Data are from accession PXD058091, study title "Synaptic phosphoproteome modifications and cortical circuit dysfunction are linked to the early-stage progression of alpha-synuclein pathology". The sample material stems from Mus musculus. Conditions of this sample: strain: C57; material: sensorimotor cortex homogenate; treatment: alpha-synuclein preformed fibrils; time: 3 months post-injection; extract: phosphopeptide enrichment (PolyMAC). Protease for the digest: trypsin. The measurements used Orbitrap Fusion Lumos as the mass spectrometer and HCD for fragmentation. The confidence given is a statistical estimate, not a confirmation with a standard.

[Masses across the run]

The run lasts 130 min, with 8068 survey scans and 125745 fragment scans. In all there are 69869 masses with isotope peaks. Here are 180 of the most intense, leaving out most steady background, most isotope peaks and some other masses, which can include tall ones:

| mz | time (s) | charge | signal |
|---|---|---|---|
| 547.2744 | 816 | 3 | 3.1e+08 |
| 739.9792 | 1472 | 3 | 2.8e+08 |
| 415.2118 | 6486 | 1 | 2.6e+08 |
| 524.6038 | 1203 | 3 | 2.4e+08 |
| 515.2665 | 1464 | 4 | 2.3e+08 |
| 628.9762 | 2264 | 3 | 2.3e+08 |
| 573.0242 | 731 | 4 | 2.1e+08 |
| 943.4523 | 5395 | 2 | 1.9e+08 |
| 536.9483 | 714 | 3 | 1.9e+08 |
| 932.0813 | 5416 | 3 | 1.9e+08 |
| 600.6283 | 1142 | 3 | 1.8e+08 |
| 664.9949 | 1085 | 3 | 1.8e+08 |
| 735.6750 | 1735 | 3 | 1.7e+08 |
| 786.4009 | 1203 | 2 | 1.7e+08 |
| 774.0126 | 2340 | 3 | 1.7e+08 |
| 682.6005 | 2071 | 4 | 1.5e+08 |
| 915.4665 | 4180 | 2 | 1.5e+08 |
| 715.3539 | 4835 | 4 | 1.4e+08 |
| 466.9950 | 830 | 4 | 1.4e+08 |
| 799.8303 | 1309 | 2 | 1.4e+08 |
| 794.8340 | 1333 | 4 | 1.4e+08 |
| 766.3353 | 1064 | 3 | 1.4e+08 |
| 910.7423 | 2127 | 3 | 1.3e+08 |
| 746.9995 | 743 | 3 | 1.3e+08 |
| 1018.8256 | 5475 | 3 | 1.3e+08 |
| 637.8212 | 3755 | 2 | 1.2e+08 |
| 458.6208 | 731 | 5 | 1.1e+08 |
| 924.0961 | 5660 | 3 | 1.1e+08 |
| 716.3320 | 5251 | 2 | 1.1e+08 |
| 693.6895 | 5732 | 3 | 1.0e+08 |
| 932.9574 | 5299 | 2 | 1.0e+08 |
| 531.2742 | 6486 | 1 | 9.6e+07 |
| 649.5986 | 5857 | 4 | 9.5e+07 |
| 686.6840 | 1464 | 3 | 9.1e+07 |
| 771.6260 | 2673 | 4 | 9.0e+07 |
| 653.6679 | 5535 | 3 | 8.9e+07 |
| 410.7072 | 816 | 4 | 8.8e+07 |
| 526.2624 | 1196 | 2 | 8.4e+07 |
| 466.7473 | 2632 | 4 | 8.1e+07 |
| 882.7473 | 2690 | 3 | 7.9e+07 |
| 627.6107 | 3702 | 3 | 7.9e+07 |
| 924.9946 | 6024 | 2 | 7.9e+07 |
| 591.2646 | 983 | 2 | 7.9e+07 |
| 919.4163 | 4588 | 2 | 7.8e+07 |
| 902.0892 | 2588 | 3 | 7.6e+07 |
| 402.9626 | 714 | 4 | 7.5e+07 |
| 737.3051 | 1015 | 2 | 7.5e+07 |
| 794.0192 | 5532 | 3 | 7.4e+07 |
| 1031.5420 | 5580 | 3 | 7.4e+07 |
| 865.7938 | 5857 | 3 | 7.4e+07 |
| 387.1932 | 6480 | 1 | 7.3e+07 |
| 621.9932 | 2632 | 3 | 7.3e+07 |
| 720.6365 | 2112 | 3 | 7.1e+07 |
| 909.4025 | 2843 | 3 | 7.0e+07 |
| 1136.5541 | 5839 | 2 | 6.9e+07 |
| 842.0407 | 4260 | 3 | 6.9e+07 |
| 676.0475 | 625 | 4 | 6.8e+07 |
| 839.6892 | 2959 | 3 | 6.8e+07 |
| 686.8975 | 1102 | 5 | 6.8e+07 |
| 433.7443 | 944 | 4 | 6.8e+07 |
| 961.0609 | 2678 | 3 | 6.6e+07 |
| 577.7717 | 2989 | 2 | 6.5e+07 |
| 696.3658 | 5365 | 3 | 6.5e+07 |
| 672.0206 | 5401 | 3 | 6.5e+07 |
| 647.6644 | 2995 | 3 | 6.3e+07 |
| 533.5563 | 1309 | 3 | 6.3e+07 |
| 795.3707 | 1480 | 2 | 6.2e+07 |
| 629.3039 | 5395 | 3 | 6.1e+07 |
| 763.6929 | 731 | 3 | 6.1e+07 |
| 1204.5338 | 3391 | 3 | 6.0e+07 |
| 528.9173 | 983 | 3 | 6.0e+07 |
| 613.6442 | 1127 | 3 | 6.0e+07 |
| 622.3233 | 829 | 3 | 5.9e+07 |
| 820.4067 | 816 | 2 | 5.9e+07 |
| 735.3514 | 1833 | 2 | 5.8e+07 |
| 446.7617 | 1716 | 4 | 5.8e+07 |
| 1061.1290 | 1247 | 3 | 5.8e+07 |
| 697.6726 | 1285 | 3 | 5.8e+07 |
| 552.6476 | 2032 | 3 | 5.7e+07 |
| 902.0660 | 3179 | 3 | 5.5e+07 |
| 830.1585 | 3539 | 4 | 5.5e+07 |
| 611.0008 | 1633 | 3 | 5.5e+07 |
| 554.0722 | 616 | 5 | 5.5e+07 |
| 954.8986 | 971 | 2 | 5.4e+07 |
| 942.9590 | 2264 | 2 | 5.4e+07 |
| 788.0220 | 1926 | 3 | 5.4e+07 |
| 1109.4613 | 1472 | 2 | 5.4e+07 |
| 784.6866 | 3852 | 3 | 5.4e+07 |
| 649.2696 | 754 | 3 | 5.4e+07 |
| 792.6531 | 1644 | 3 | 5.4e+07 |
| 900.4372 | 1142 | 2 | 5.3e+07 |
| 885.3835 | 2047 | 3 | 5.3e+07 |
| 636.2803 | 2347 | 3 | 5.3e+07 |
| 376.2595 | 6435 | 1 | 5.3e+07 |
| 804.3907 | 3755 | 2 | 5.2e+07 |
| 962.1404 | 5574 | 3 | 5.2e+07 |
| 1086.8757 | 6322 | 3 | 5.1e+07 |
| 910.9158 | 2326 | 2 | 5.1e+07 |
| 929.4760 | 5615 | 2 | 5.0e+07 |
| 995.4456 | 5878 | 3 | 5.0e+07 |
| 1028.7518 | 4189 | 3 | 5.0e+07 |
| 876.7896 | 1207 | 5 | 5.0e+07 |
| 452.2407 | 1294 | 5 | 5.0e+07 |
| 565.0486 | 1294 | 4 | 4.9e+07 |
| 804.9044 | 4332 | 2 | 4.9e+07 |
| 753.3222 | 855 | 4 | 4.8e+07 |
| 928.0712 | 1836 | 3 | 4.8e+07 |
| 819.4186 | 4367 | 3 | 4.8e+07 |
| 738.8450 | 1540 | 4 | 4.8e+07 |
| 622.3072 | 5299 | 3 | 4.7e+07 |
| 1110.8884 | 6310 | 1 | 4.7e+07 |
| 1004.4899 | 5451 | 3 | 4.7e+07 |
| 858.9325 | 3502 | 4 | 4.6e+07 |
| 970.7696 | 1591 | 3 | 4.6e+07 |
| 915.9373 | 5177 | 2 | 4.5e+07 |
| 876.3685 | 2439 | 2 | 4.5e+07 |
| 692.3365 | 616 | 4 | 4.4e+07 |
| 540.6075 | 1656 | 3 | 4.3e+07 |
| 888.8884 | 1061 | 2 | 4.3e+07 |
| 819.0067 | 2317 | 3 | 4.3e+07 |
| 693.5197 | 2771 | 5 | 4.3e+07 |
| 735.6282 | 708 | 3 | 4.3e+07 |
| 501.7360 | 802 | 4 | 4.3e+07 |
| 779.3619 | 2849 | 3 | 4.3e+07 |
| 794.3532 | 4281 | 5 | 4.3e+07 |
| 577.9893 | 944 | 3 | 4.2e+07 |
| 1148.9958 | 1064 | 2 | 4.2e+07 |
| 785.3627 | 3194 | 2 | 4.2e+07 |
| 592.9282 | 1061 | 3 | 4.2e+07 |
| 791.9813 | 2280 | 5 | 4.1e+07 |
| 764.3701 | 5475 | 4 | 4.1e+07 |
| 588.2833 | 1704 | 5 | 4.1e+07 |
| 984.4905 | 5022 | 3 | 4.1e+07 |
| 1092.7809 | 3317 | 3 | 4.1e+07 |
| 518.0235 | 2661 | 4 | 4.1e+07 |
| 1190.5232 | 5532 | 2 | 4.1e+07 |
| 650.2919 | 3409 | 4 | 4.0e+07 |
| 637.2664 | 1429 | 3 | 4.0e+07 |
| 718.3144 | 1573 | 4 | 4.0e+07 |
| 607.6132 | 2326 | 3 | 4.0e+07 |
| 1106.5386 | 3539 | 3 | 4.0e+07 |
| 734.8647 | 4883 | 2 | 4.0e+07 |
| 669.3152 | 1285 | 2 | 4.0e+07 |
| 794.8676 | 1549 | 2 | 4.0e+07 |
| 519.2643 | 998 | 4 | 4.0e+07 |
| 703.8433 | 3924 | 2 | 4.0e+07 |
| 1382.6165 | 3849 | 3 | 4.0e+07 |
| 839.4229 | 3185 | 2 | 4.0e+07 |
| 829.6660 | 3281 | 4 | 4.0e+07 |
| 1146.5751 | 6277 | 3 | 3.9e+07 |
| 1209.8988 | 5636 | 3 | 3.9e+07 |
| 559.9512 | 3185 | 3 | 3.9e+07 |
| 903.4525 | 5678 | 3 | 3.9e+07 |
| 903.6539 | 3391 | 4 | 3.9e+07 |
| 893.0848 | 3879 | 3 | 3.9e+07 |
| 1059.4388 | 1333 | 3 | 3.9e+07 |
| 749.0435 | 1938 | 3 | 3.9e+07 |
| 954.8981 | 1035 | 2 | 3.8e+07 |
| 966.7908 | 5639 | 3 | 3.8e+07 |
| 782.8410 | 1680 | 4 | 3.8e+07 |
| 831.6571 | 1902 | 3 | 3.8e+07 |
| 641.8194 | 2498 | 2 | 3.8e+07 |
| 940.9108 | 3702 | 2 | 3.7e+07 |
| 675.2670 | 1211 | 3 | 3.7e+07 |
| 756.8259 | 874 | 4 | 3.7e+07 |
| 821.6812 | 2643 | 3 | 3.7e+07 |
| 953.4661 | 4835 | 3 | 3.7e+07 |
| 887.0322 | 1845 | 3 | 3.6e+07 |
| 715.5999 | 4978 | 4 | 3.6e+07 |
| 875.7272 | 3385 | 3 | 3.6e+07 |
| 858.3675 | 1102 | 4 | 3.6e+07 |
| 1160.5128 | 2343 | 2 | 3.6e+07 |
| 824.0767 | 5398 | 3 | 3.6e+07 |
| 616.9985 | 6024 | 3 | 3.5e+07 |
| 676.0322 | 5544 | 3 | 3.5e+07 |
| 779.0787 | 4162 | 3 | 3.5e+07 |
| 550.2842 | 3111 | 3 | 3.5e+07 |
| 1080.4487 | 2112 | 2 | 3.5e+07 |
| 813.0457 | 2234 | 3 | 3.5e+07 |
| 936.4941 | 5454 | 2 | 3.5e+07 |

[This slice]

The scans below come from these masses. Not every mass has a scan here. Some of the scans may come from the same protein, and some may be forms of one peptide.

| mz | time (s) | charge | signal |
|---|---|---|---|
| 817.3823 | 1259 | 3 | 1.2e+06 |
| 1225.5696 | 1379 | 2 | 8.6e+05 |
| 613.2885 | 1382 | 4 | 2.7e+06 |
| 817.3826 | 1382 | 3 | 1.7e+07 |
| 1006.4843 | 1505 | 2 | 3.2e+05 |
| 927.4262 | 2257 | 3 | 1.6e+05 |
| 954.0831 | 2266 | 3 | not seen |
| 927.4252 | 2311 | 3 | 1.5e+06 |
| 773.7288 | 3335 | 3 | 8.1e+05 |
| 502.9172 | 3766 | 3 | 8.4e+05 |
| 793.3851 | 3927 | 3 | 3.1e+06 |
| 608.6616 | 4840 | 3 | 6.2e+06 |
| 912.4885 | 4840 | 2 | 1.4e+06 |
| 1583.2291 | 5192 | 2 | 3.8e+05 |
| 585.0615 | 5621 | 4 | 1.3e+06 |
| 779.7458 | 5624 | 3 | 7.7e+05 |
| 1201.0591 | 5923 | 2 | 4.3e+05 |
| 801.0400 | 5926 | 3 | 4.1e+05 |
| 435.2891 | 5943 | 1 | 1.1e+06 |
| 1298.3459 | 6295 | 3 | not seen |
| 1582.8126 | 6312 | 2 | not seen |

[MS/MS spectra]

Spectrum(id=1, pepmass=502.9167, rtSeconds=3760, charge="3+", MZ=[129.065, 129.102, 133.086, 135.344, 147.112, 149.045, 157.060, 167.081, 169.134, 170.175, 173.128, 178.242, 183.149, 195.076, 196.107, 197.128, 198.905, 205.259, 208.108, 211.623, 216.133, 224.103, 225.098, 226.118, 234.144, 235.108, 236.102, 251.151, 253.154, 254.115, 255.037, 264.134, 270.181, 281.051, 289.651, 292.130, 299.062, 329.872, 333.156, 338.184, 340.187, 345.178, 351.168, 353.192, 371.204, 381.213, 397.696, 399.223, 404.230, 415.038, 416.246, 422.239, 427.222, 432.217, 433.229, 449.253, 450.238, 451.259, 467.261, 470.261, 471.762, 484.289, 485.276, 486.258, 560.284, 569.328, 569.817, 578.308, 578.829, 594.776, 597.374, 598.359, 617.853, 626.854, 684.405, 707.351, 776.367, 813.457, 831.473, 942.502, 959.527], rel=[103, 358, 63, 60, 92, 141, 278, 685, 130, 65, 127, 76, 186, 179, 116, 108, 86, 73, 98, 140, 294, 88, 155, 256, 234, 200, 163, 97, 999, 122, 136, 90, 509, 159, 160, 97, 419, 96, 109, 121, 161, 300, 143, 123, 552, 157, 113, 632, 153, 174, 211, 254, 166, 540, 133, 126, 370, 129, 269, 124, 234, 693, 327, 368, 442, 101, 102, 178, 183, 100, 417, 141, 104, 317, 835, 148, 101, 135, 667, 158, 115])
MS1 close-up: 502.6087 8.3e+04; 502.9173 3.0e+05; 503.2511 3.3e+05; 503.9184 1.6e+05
Annotated peaks:
y1+ +K: 147.112
y2+ +S: 234.144
y3+ +H: 371.204
y4+ +L: 484.289
y5+ +L: 597.374
y6+ +S: 684.405
y7+ +F: 831.473
y7++: 416.246
y8+ +Q: 959.527
y11++ +PPV: 626.854
b2+ +SS(+79.97): 255.037
y1-H2O+: 129.102
y2-H2O+: 216.133
y3-H2O+: 353.192
y4-NH3+: 467.261
y7-H2O+: 813.457
y8-NH3+: 942.502
y8-NH3++: 471.762
y10-H2O++: 569.328
y10-NH3++: 569.817
y11-H2O++: 617.853
b2-H3PO4+: 157.060
b3-H3PO4+: 254.115
b4-H3PO4+: 351.168
b5-H3PO4+: 450.238
parent-H3PO4+++: 470.261
int(LHS): 338.184
int(PPVQ): 422.239
Suggested sequence: SS(+79.97)PPVQFSLLHSK (likely); or S(+79.97)SPPVQFSLLHSK (unlikely)
These differ only in where the modification sits.

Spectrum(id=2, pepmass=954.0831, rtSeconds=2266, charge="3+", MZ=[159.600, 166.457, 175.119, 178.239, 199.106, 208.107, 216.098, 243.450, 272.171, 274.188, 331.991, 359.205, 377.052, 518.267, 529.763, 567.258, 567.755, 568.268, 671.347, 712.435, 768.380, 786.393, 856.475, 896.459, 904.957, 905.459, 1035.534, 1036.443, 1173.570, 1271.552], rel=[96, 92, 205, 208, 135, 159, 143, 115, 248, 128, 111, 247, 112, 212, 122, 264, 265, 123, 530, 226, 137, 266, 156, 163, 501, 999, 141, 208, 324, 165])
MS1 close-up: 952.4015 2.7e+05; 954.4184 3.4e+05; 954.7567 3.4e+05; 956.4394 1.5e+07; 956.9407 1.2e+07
Annotated peaks:
y1+ +R: 175.119
y2+ +P: 272.171
y3+ +S: 359.205
y6+ +PQS: 671.347
y9+ +PTS(+79.97): 1036.443
y10++ +P: 567.258
b7+: 786.393
b10++ +SNA: 529.763
y10-H3PO4+: 1035.534
y10-H3PO4++: 518.267
b7-H2O+: 768.380
y10++ 13C: 567.755
Suggested sequence: KQAEDTISNASSQLSS(+79.97)PPTS(+79.97)PQSSPR (possible); or KQAEDTISNASSQLS(+79.97)SPPTS(+79.97)PQSSPR (unlikely); or KQAEDTISNASS(+79.97)QLSSPPTS(+79.97)PQSSPR (unlikely); or KQAEDTISNAS(+79.97)SQLSSPPTS(+79.97)PQSSPR (unlikely)
These differ only in where the modification sits.

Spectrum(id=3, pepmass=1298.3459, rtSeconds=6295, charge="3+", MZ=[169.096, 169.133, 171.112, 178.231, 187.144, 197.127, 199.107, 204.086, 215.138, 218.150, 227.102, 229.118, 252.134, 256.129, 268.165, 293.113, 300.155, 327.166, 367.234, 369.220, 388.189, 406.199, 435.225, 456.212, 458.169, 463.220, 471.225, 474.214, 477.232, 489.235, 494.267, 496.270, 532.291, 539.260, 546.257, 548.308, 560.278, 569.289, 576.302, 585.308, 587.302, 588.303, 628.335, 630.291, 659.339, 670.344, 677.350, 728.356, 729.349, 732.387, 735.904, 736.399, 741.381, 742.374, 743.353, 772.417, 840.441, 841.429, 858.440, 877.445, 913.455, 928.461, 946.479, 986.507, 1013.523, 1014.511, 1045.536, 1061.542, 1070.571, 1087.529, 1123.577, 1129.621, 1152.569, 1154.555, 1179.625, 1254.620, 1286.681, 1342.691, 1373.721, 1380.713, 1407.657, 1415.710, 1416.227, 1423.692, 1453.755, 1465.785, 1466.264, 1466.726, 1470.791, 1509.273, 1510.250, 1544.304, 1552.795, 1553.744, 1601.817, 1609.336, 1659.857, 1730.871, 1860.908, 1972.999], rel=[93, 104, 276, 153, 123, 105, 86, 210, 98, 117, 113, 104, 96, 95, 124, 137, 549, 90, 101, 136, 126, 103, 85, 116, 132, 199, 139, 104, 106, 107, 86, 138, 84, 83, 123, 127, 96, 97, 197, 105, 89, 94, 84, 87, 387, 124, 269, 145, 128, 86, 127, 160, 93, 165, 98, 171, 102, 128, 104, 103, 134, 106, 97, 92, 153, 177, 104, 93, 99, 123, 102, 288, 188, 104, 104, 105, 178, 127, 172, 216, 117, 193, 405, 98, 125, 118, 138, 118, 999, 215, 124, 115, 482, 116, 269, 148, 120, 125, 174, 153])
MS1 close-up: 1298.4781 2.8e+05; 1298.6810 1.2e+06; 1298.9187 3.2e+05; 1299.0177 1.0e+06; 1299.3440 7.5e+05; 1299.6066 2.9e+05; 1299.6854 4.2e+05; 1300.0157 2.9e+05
Annotated peaks:
y2+ +AK: 218.150
y10+: 1129.621
y12+ +PF: 1373.721
y13+ +P: 1470.791
y13++: 735.904
y14+ +M: 1601.817
y15+ +E: 1730.871
y17+ +LE: 1972.999
y26++: 1415.710
b2+ +AV: 171.112
b3+ +E: 300.155
b4+ +Y: 463.220
b5+ +L: 576.302
b6+ +T: 677.350
y13-NH3+: 1453.755
b6-H2O+: 659.339
b7-H2O+: 772.417
b9-H2O+: 946.479
a4+: 435.225
a5+: 548.308
int(EYL-H2O): 388.189
int(EYL): 406.199
int(PFPE): 471.225
Suggested sequence: AVEYLTLSSVASTDVLATVLEEMPPFPERESSILAK (probable)

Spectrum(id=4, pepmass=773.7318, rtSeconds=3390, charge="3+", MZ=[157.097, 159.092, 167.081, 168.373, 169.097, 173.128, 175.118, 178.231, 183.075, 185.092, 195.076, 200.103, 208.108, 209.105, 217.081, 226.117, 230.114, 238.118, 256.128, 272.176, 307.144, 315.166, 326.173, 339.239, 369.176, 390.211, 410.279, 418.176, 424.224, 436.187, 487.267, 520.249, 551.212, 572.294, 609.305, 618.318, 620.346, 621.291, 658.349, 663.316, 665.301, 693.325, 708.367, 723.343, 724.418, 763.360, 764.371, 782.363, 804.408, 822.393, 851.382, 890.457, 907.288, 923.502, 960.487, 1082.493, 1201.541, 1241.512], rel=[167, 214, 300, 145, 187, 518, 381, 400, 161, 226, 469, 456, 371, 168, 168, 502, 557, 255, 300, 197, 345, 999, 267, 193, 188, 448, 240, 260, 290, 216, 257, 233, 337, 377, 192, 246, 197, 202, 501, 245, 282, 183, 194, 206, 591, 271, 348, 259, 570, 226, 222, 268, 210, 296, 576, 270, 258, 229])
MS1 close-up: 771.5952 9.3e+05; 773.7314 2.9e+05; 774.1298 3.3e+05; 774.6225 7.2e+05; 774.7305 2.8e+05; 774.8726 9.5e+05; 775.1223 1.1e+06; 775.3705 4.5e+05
Annotated peaks:
y1+ +R: 175.118
y9++: 520.249
y14++: 763.360
b2+ +SP: 185.092
b4+ +SP: 369.176
b15++: 764.371
b2-H2O+: 167.081
a2+: 157.097
Suggested sequence: SPSPLPKSSSPSKSC(+57.02)PPPPQTR (possible)

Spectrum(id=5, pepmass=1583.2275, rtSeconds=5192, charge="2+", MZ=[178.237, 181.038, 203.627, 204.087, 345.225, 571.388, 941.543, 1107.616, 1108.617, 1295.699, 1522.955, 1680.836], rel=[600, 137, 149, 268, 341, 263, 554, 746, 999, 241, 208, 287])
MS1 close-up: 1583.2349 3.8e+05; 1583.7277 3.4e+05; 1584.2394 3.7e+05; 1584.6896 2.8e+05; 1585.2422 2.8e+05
Annotated peaks:
y3+ +GLR: 345.225
y5+ +LL: 571.388
y9+: 941.543
y16+: 1680.836
y11-H3PO4+: 1107.616
y13-H3PO4+: 1295.699
y11-H3PO4+ 13C: 1108.617
Suggested sequence: DTSSNDINGGVEPTPSTVSTPS(+79.97)PSADLLGLR via the M+1 peak (possible)

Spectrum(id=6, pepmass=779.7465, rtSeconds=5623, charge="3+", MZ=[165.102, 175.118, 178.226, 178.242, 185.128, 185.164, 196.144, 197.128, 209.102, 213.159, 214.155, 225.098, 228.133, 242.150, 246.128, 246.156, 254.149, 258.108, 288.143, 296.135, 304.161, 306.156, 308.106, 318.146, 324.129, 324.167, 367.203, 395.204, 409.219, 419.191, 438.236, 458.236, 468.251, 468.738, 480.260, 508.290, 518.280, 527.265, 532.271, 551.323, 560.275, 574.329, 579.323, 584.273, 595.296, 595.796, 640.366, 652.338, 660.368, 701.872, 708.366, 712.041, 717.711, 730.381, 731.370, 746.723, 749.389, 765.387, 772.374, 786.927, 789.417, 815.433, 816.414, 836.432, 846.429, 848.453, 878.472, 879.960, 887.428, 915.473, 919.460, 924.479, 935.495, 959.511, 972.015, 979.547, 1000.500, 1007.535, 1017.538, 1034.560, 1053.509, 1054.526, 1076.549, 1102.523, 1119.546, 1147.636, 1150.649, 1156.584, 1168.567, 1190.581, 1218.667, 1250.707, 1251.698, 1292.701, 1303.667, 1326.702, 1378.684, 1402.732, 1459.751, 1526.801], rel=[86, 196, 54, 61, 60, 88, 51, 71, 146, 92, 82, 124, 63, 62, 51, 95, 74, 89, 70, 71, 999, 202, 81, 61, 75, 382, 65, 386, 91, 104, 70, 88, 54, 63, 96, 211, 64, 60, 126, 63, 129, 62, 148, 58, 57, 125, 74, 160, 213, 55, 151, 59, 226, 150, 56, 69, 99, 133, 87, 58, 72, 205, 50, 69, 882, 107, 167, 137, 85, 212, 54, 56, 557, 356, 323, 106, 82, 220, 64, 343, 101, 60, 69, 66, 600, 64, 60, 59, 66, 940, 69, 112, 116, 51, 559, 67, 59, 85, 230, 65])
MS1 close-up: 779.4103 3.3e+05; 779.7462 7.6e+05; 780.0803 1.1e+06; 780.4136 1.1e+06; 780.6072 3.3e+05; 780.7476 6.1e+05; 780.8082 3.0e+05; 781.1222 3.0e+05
Annotated peaks:
y1+ +R: 175.118
y2+ +E: 304.161
y3+ +D: 419.191
y4+ +L: 532.271
y5+ +K: 660.368
y7+ +GE: 846.429
y8+ +I: 959.511
y8++: 480.260
y9+ +C(+57.02): 1119.546
y9++: 560.275
y10+ +A: 1190.581
y10++: 595.796
y11+ +I: 1303.667
y11++: 652.338
y12+ +V: 1402.732
y12++: 701.872
y13+ +G: 1459.751
y13++: 730.381
y14++ +L: 786.927
y15++ +G: 815.433
y16++ +E: 879.960
y17++ +A: 915.473
y18++ +L: 972.015
y19++ +A: 1007.535
y20+++ +H: 717.711
y21+++ +S: 746.723
b3+ +VSH: 324.167
b4+ +A: 395.204
b5+ +L: 508.290
b6+ +A: 579.323
b7+ +E: 708.366
b8+ +G: 765.387
b9+ +L: 878.472
b10+ +G: 935.495
b10++: 468.251
b11+ +V: 1034.560
b12+ +I: 1147.636
b12++: 574.329
b20++: 1017.538
y9-NH3+: 1102.523
b3-H2O+: 306.156
int(AL): 185.128
int(VI-CO): 185.164
int(HA): 209.102
int(VI): 213.159
int(SH): 225.098
int(GLG): 228.133
int(AEG): 258.108
int(SHA): 296.135
int(SHAL): 409.219
Suggested sequence: VSHALAEGLGVIAC(+57.02)IGEKLDER (confident)

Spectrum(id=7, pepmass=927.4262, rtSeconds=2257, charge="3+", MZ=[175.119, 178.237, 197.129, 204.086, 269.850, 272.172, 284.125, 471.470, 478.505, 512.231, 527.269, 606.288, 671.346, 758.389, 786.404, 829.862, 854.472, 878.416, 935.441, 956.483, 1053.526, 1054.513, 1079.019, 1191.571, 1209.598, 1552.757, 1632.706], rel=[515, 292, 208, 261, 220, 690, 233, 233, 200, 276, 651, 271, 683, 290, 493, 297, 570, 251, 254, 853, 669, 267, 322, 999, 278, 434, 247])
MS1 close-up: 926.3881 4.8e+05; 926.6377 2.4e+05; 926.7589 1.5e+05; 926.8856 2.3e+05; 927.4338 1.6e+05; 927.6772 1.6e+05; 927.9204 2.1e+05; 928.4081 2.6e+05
Annotated peaks:
y1+ +R: 175.119
y2+ +P: 272.172
y6+: 671.346
y7+ +S: 758.389
y9+ +PT: 956.483
y10+ +P: 1053.526
y10++: 527.269
b7+: 786.404
y12-H3PO4+: 1209.598
Suggested sequence: KQAEDTISNASSQLSS(+79.97)PPTSPQSSPR (possible); or KQAEDTISNASSQLS(+79.97)SPPTSPQSSPR (unlikely)
These differ only in where the modification sits.

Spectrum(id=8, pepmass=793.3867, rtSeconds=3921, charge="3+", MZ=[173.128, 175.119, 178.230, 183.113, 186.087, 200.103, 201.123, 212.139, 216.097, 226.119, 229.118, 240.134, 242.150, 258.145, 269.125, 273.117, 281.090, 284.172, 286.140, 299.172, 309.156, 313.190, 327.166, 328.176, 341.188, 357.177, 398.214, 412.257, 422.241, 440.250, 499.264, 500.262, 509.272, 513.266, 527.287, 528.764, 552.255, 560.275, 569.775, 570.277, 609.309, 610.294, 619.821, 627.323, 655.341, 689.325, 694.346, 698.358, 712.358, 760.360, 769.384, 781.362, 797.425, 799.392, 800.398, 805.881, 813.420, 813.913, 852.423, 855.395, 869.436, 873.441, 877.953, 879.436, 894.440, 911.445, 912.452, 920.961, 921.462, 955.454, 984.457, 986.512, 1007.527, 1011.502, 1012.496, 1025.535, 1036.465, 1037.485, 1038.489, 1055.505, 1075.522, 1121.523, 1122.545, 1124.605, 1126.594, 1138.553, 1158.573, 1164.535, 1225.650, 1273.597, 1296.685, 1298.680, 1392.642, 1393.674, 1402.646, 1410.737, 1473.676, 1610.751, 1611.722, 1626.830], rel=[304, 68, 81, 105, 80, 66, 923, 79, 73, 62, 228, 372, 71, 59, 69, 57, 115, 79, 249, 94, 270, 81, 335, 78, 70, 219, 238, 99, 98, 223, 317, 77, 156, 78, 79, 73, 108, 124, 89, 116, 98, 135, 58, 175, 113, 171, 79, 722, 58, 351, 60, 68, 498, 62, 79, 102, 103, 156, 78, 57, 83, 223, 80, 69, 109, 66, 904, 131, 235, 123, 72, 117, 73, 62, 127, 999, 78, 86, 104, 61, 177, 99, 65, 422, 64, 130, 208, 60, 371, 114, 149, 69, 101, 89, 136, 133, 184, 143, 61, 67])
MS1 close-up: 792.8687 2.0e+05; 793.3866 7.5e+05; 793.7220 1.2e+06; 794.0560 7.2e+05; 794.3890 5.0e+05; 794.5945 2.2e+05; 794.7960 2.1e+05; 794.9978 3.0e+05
Annotated peaks:
y2+ +HK: 284.172
y4+ +GG: 398.214
y5+ +T: 499.264
y6+ +Q: 627.323
y7+ +A: 698.358
y8+ +V: 797.425
y9+ +D: 912.452
y10+ +L: 1025.535
y11+ +V: 1124.605
y12+ +T: 1225.650
y13+ +A: 1296.685
y14+ +N: 1410.737
y17++ +GSA: 813.420
y19++ +SQ: 920.961
b2+ +SL: 201.123
b3+ +G: 258.145
y6-H2O+: 609.309
y6-NH3+: 610.294
y9-H2O+: 894.440
y10-H2O+: 1007.527
b2-H2O+: 183.113
b3-H2O+: 240.134
b4-H3PO4+: 327.166
b5-H3PO4+: 440.250
b6-H3PO4+: 527.287
b7-H3PO4+: 655.341
b8-H3PO4+: 712.358
b9-H3PO4+: 799.392
b12-H3PO4+: 1055.505
a2+: 173.128
int(QG): 186.087
int(AQ): 200.103
int(SQ): 216.097
int(LD): 229.118
int(SQG): 273.117
int(S(+79.97)L): 281.090
int(DVA): 286.140
int(VAQ): 299.172
y19++ 13C: 921.462
Suggested sequence: SLGS(+79.97)LSQGSANATVLDVAQTGGHK (probable); or S(+79.97)LGSLSQGSANATVLDVAQTGGHK (unlikely)
These differ only in where the modification sits.

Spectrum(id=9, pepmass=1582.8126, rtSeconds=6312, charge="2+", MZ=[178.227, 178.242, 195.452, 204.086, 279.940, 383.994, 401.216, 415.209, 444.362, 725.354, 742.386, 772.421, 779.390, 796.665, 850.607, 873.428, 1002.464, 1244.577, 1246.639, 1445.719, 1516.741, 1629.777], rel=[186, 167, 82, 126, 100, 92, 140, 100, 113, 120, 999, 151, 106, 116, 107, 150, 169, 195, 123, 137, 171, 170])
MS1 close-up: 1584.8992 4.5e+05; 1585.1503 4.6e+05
Against scan 3, the neutral mass is about 728.41 Da lighter. Moved by the same mass: that scan's y10+ to 401.216 (y3+ here), y13+ to 742.386 (y6+ here), y14+ to 873.428 (y7+ here), y15+ to 1002.464 (y8+ here), y17+ to 1244.577 (y10+ here).
Annotated peaks:
y3+ +PER: 401.216
y6+ +PPF: 742.386
y7+ +M: 873.428
y8+ +E: 1002.464
y10+ +LE: 1244.577
y6-NH3+: 725.354
b7-H2O+: 772.421
Suggested sequence: AVEYLTLSSVASTDVLATVLEEMPPFPER (possible)

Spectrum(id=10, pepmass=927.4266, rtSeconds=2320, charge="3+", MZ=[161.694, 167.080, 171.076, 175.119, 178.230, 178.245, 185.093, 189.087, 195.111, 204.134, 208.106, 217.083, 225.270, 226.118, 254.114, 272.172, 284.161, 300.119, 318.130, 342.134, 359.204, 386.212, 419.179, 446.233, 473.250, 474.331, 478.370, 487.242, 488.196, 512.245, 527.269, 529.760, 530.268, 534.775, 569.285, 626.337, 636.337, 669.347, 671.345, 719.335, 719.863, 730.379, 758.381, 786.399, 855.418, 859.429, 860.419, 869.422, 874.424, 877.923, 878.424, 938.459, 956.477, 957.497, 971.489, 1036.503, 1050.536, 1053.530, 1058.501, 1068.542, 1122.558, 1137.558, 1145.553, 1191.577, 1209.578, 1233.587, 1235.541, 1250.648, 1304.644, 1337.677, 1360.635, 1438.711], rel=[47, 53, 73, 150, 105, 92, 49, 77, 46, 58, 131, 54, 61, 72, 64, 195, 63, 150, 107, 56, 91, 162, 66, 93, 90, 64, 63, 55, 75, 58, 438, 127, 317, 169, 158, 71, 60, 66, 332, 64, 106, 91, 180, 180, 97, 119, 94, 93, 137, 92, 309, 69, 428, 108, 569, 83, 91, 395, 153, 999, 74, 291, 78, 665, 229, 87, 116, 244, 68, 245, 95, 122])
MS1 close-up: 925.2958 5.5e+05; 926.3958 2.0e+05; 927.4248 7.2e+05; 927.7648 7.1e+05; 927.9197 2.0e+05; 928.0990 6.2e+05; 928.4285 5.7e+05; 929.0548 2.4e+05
Annotated peaks:
y1+ +R: 175.119
y2+ +P: 272.172
y3+ +S: 359.204
y4+ +S: 446.233
y6+ +PQ: 671.345
y7+ +S: 758.381
y8+ +T: 859.429
y9+ +P: 956.477
y10+ +P: 1053.530
y10++: 527.269
b7+: 786.399
b10+ +SNA: 1058.501
b10++: 529.760
b11+ +S: 1145.553
b13+ +SQ: 1360.635
y9-H2O+: 938.459
y10-NH3+: 1036.503
y11-H3PO4+: 1122.558
y12-H3PO4+: 1209.578
b8-H2O+: 855.418
Suggested sequence: KQAEDTISNASSQLSS(+79.97)PPTSPQSSPR (probable); or KQAEDTISNASSQLS(+79.97)SPPTSPQSSPR (unlikely)
These differ only in where the modification sits.

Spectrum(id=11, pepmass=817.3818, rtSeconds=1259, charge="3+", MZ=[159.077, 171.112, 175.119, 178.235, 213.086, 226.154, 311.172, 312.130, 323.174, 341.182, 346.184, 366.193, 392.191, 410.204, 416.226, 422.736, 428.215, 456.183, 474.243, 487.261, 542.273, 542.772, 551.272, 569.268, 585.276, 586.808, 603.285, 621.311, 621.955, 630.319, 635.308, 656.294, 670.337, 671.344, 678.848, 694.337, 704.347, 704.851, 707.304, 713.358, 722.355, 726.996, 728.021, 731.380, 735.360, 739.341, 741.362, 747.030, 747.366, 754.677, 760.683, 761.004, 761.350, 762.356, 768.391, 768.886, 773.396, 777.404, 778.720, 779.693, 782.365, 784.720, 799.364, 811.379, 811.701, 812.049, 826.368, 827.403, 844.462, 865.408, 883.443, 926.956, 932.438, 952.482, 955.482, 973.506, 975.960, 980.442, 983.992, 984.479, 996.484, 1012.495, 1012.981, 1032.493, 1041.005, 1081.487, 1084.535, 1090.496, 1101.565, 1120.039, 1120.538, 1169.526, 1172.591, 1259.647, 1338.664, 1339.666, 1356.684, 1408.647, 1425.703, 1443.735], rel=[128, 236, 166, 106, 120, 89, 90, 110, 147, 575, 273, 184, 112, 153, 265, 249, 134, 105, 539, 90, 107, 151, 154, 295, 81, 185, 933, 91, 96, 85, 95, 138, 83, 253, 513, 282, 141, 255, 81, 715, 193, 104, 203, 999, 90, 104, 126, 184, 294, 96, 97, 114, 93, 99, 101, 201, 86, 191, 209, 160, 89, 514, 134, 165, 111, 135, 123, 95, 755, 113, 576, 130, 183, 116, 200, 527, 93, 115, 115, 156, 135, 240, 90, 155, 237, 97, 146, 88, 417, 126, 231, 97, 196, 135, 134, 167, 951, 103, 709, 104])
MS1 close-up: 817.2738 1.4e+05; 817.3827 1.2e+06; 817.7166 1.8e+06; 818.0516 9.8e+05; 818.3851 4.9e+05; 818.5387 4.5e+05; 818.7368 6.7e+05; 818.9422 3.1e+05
Annotated peaks:
y1+ +R: 175.119
y3+ +GN: 346.184
y4+ +Q: 474.243
y5+ +E: 603.285
y6+ +K: 731.380
y6++: 366.193
y7+ +L: 844.462
y7++: 422.736
y8+ +E: 973.506
y8++: 487.261
y9+ +Q: 1101.565
y10+ +A: 1172.591
y10++: 586.808
y11+ +S: 1259.647
y11++: 630.319
y12+ +P: 1356.684
y12++: 678.848
y13++ +S(+79.97): 762.356
y16++ +PDK: 932.438
y17++ +S: 975.960
y21+++: 726.996
y22+++ +T: 760.683
y23+++ +G: 779.693
b2+ +LG: 171.112
b10+: 799.364
b22++: 1081.487
y5-H2O+: 585.276
y6-H2O+: 713.358
y8-H2O+: 955.482
y9-NH3+: 1084.535
y9-H2O++: 542.273
y9-NH3++: 542.772
y11-H2O++: 621.311
y12-H2O+: 1338.664
y12-NH3+: 1339.666
y12-NH3++: 670.337
y13-H3PO4+: 1425.703
y14-H3PO4++: 777.404
y16-H3PO4++: 883.443
y17-H3PO4++: 926.956
y19-H3PO4++: 983.992
y20-H3PO4++: 1012.495
y21-H3PO4++: 1041.005
y23-H3PO4++: 1120.039
b4-H2O+: 311.172
b8-H2O+: 569.268
b12-H3PO4+: 996.484
b20-NH3++: 980.442
b22-H3PO4++: 1032.493
parent-H3PO4+++: 784.720
parent-H2O+++: 811.379
parent-NH3+++: 811.701
int(GT): 159.077
int(PD): 213.086
int(PDK): 341.182
int(SPDK): 428.215
y23-H3PO4++ 13C: 1120.538
Suggested sequence: LGTGGGGSPDKS(+79.97)PSAQELKEQGNR (confident)

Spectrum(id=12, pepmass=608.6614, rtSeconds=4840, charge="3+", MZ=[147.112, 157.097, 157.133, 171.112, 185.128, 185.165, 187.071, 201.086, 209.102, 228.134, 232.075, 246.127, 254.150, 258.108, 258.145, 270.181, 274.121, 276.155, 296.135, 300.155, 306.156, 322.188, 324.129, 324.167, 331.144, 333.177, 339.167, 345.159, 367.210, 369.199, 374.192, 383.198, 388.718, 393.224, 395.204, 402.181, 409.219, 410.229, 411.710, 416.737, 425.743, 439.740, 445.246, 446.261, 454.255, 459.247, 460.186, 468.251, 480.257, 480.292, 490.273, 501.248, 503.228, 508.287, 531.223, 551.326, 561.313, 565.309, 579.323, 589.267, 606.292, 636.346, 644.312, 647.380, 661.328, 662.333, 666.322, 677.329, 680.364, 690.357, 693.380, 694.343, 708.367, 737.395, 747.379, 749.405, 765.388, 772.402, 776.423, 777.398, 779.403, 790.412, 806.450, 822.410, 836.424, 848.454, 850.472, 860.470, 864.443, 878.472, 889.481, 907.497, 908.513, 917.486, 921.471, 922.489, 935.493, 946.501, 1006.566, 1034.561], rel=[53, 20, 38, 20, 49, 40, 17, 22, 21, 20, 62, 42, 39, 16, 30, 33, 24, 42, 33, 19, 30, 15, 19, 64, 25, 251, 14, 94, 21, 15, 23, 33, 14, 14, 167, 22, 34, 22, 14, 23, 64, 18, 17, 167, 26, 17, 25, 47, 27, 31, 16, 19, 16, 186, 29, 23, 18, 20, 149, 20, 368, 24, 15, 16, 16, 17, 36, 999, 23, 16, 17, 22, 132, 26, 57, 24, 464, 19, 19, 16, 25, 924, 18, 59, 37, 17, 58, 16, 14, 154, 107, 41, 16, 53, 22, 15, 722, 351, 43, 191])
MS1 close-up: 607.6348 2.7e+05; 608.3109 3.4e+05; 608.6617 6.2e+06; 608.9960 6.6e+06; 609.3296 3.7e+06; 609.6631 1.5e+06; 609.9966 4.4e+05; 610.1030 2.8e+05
Against scan 6, this peptide measures about 513.26 Da lighter. Shared peaks include that scan's b5+, b6+, b7+, b8+, b9+, b10+, b10++ and b11+. Shifted by that mass: that scan's y5+ to 147.112 (y1+ here), y7+ to 333.177 (y3+ here), y8+ to 446.261 (y4+ here), y9+ to 606.292 (y5+ here), y10+ to 677.329 (y6+ here).
Annotated peaks:
y1+ +K: 147.112
y2+ +E: 276.155
y3+ +G: 333.177
y4+ +I: 446.261
y5+ +C(+57.02): 606.292
y6+ +A: 677.329
y6++: 339.167
y7+ +I: 790.412
y8+ +V: 889.481
y8++: 445.246
y9+ +G: 946.501
b3+ +VSH: 324.167
b4+ +A: 395.204
b5+ +L: 508.287
b6+ +A: 579.323
b7+ +E: 708.367
b8+ +G: 765.388
b8++: 383.198
b9+ +L: 878.472
b9++: 439.740
b10+ +G: 935.493
b10++: 468.251
b11+ +V: 1034.561
y2-H2O+: 258.145
y5-NH3+: 589.267
y7-H2O+: 772.402
b3-H2O+: 306.156
b5-H2O+: 490.273
b6-H2O+: 561.313
b7-H2O+: 690.357
b8-H2O+: 747.379
b8-H2O++: 374.192
b9-H2O+: 860.470
b10-H2O+: 917.486
b10-H2O++: 459.247
b15-H2O++: 737.395
a4+: 367.210
a5+: 480.292
a6+: 551.326
a9+: 850.472
a10+: 907.497
a11+: 1006.566
int(GV): 157.097
int(AL-CO): 157.133
int(GL): 171.112
int(AL): 185.128
int(EG): 187.071
int(AE): 201.086
int(HA): 209.102
int(GLG): 228.134
int(AC(+57.02)): 232.075
int(C(+57.02)I-CO): 246.127
int(AEG): 258.108
int(LGV): 270.181
int(C(+57.02)I): 274.121
int(SHA): 296.135
int(EGL): 300.155
int(HAL): 322.188
int(C(+57.02)IG): 331.144
int(IAC(+57.02)): 345.159
int(HALA): 393.224
int(AC(+57.02)IG): 402.181
int(SHAL): 409.219
int(C(+57.02)IGE): 460.186
Suggested sequence: VSHALAEGLGVIAC(+57.02)IGEK (confident)

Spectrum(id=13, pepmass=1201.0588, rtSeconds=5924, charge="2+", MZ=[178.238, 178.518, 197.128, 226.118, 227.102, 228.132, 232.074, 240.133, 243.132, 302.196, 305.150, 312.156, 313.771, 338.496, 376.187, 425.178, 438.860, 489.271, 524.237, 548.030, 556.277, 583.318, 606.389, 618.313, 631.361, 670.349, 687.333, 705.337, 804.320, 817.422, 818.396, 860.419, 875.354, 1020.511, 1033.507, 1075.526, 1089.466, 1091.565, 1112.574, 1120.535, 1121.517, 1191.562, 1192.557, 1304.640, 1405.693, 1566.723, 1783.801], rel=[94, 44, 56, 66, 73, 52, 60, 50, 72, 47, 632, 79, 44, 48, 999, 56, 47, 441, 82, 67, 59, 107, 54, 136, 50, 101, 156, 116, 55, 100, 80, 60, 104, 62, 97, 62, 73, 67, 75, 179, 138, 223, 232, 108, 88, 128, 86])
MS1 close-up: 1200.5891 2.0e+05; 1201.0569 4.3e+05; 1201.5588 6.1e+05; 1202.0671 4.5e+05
Annotated peaks:
y5+: 583.318
y6+ +S: 670.349
y7+ +F: 817.422
y9+ +SE: 1033.507
y10+ +S: 1120.535
y11+ +A: 1191.562
y12+ +L: 1304.640
y13+ +T: 1405.693
y16+ +SMC(+57.02): 1783.801
b2+ +(+27.99)-YL: 305.150
b3+ +A: 376.187
b4+ +L: 489.271
b5+ +E: 618.313
b6+ +S: 705.337
b6-H2O+: 687.333
parent-NH3++: 1192.557
int(LE): 243.132
int(SHEA): 425.178
Suggested sequence: (+27.99)-YLALESMC(+57.02)TLASSEFSHEAVK (probable)

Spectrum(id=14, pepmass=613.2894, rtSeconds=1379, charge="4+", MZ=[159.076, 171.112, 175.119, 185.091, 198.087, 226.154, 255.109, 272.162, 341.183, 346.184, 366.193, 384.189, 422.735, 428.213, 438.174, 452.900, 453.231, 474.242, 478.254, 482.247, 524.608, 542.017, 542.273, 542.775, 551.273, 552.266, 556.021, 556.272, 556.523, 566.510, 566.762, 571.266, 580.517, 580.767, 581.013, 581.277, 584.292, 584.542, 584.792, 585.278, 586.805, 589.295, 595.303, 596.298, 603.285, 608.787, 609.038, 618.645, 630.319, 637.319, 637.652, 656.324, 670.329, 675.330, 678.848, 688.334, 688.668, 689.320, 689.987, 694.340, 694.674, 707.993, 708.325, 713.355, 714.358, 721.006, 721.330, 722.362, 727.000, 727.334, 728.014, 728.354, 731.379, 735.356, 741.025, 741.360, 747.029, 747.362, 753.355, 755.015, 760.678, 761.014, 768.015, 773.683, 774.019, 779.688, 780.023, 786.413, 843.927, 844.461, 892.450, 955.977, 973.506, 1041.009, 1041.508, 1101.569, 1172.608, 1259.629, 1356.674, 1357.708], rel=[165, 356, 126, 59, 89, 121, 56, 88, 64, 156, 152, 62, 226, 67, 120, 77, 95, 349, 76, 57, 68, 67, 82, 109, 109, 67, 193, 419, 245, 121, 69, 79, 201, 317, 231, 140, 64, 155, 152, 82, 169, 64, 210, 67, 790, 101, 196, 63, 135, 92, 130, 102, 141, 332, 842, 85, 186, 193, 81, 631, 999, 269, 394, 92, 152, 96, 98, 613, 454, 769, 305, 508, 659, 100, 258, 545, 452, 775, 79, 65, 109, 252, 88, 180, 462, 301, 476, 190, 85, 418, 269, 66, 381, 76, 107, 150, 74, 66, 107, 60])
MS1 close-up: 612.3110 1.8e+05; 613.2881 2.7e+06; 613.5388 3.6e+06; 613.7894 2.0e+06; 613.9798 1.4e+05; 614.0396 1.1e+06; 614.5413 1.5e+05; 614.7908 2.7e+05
Same neutral mass as scan 11, in a different charge state, but 2 min later. A modification may sit on another residue here, which would move the fragments between the two sites. Recurring here: scan 11's y10++, y11+, y11++, y12+, y12++, y21+++, y22+++ and y23+++.
Annotated peaks:
y1+ +R: 175.119
y3+ +GN: 346.184
y4+ +Q: 474.242
y5+ +E: 603.285
y6+ +K: 731.379
y6++: 366.193
y7+ +L: 844.461
y7++: 422.735
y8+ +E: 973.506
y9+ +Q: 1101.569
y10+ +A: 1172.608
y10++: 586.805
y11+ +S: 1259.629
y11++: 630.319
y12+ +P: 1356.674
y12++: 678.848
y12+++: 452.900
y13++ +S: 722.362
y14++ +K: 786.413
y14+++: 524.608
y15++ +D: 843.927
y16++ +P: 892.450
y16+++: 595.303
y20+++: 707.993
y21+++ +G: 727.000
y22+++ +T: 760.678
y23+++ +G: 779.688
b2+ +LG: 171.112
b3+ +T: 272.162
b22+++: 721.330
y5-H2O+: 585.278
y6-NH3+: 714.358
y8-H2O++: 478.254
y9-H2O++: 542.273
y9-NH3++: 542.775
y12-NH3++: 670.329
y13-H2O++: 713.355
y21-H3PO4++: 1041.009
parent-H2O++++: 608.787
parent-NH3++++: 609.038
int(GT): 159.076
int(SP): 185.091
int(PDK): 341.183
int(PSAQ): 384.189
int(PDKS): 428.213
y12+++ 13C: 453.231
y20+++ 13C: 708.325
y21+++ 13C: 727.334
y22+++ 13C: 761.014
y23+++ 13C: 780.023
y21-H3PO4++ 13C: 1041.508
Suggested sequence: LGTGGGGS(+79.97)PDKSPSAQELKEQGNR (probable)

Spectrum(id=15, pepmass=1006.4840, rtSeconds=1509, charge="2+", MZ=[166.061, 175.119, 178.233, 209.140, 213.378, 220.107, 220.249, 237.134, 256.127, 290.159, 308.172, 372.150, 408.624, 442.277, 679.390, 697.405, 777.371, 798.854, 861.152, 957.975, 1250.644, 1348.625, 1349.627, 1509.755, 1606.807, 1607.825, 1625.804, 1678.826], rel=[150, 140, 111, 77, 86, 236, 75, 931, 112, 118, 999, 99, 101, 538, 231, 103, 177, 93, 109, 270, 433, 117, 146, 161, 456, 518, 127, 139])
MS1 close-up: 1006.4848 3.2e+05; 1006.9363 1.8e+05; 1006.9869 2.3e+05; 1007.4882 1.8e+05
Annotated peaks:
y1+ +R: 175.119
y4+ +PVA: 442.277
y7+ +PAS(+79.97): 777.371
y13+: 1348.625
b2+ +VH: 237.134
b3+ +A: 308.172
y7-H3PO4+: 679.390
y13-H3PO4+: 1250.644
y16-H3PO4+: 1509.755
y17-H3PO4+: 1606.807
b3-H2O+: 290.159
a2+: 209.140
int(APS): 256.127
y13+ 13C: 1349.627
Suggested sequence: VHAPSATPSTSAQPAS(+79.97)PVAR (probable)

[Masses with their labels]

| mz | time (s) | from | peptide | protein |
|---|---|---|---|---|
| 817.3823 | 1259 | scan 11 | LGTGGGGSPDKS(+79.97)PSAQELKEQGNR | Stub1 |
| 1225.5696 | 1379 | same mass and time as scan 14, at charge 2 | LGTGGGGS(+79.97)PDKSPSAQELKEQGNR | Stub1 |
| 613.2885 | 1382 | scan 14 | LGTGGGGS(+79.97)PDKSPSAQELKEQGNR | Stub1 |
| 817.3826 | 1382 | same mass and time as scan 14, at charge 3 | LGTGGGGS(+79.97)PDKSPSAQELKEQGNR | Stub1 |
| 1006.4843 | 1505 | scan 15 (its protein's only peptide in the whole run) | VHAPSATPSTSAQPAS(+79.97)PVAR | Sh2d3c (rests on one peptide) |
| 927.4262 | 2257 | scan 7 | KQAEDTISNASSQLSS(+79.97)PPTSPQSSPR (uncertain) | Rapgef2, if the peptide is right |
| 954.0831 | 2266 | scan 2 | KQAEDTISNASSQLSS(+79.97)PPTS(+79.97)PQSSPR (only a guess) | Rapgef2, if the peptide is right |
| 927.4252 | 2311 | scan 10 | KQAEDTISNASSQLSS(+79.97)PPTSPQSSPR (site uncertain) | Rapgef2 |
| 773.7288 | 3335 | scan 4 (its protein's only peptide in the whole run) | SPSPLPKSSSPSKSC(+57.02)PPPPQTR (only a guess) | Rtp4, if the peptide is right (rests on one peptide) |
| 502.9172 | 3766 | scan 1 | SS(+79.97)PPVQFSLLHSK (site uncertain) | Ap2a1 |
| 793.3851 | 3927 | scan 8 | SLGS(+79.97)LSQGSANATVLDVAQTGGHK (site uncertain) | Rapgef2 |
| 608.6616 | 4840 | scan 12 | VSHALAEGLGVIAC(+57.02)IGEK | Tpi1 |
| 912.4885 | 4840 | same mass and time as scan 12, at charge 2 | VSHALAEGLGVIAC(+57.02)IGEK | Tpi1 |
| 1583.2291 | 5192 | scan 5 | DTSSNDINGGVEPTPSTVSTPS(+79.97)PSADLLGLR via the M+1 peak (uncertain) | Ap2a1, if the peptide is right |
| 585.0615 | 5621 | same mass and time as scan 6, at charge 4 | VSHALAEGLGVIAC(+57.02)IGEKLDER | Tpi1 |
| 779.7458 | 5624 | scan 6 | VSHALAEGLGVIAC(+57.02)IGEKLDER | Tpi1 |
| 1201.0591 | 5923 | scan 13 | (+27.99)-YLALESMC(+57.02)TLASSEFSHEAVK | Ap2a1 (or a close relative) |
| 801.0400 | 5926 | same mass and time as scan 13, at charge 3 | (+27.99)-YLALESMC(+57.02)TLASSEFSHEAVK | Ap2a1 (or a close relative) |
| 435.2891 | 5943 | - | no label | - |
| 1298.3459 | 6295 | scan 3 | AVEYLTLSSVASTDVLATVLEEMPPFPERESSILAK | Ap2a1 |
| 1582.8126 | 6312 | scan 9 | AVEYLTLSSVASTDVLATVLEEMPPFPER (uncertain) | Ap2a1, if the peptide is right |

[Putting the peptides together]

- Scans 1, 3 and 13: 3 peptides of AP-2 complex subunit alpha-1 (Ap2a1, P17426). These scans cover residues 347-367, 517-529 and 580-615 of its 977 residues. 1 of the peptides could also come from a close relative. Scans 5 and 9 may belong here too.
- Scans 6 and 12: 2 peptides of Triosephosphate isomerase (Tpi1, P17751). These scans cover residues 114-135 of its 249 residues.
- Scans 8 and 10: 2 peptides of Rap guanine nucleotide exchange factor 2 (Rapgef2, Q8CHG7). These scans cover residues 930-953 and 1100-1125 of its 1496 residues. Scans 2 and 7 may belong here too.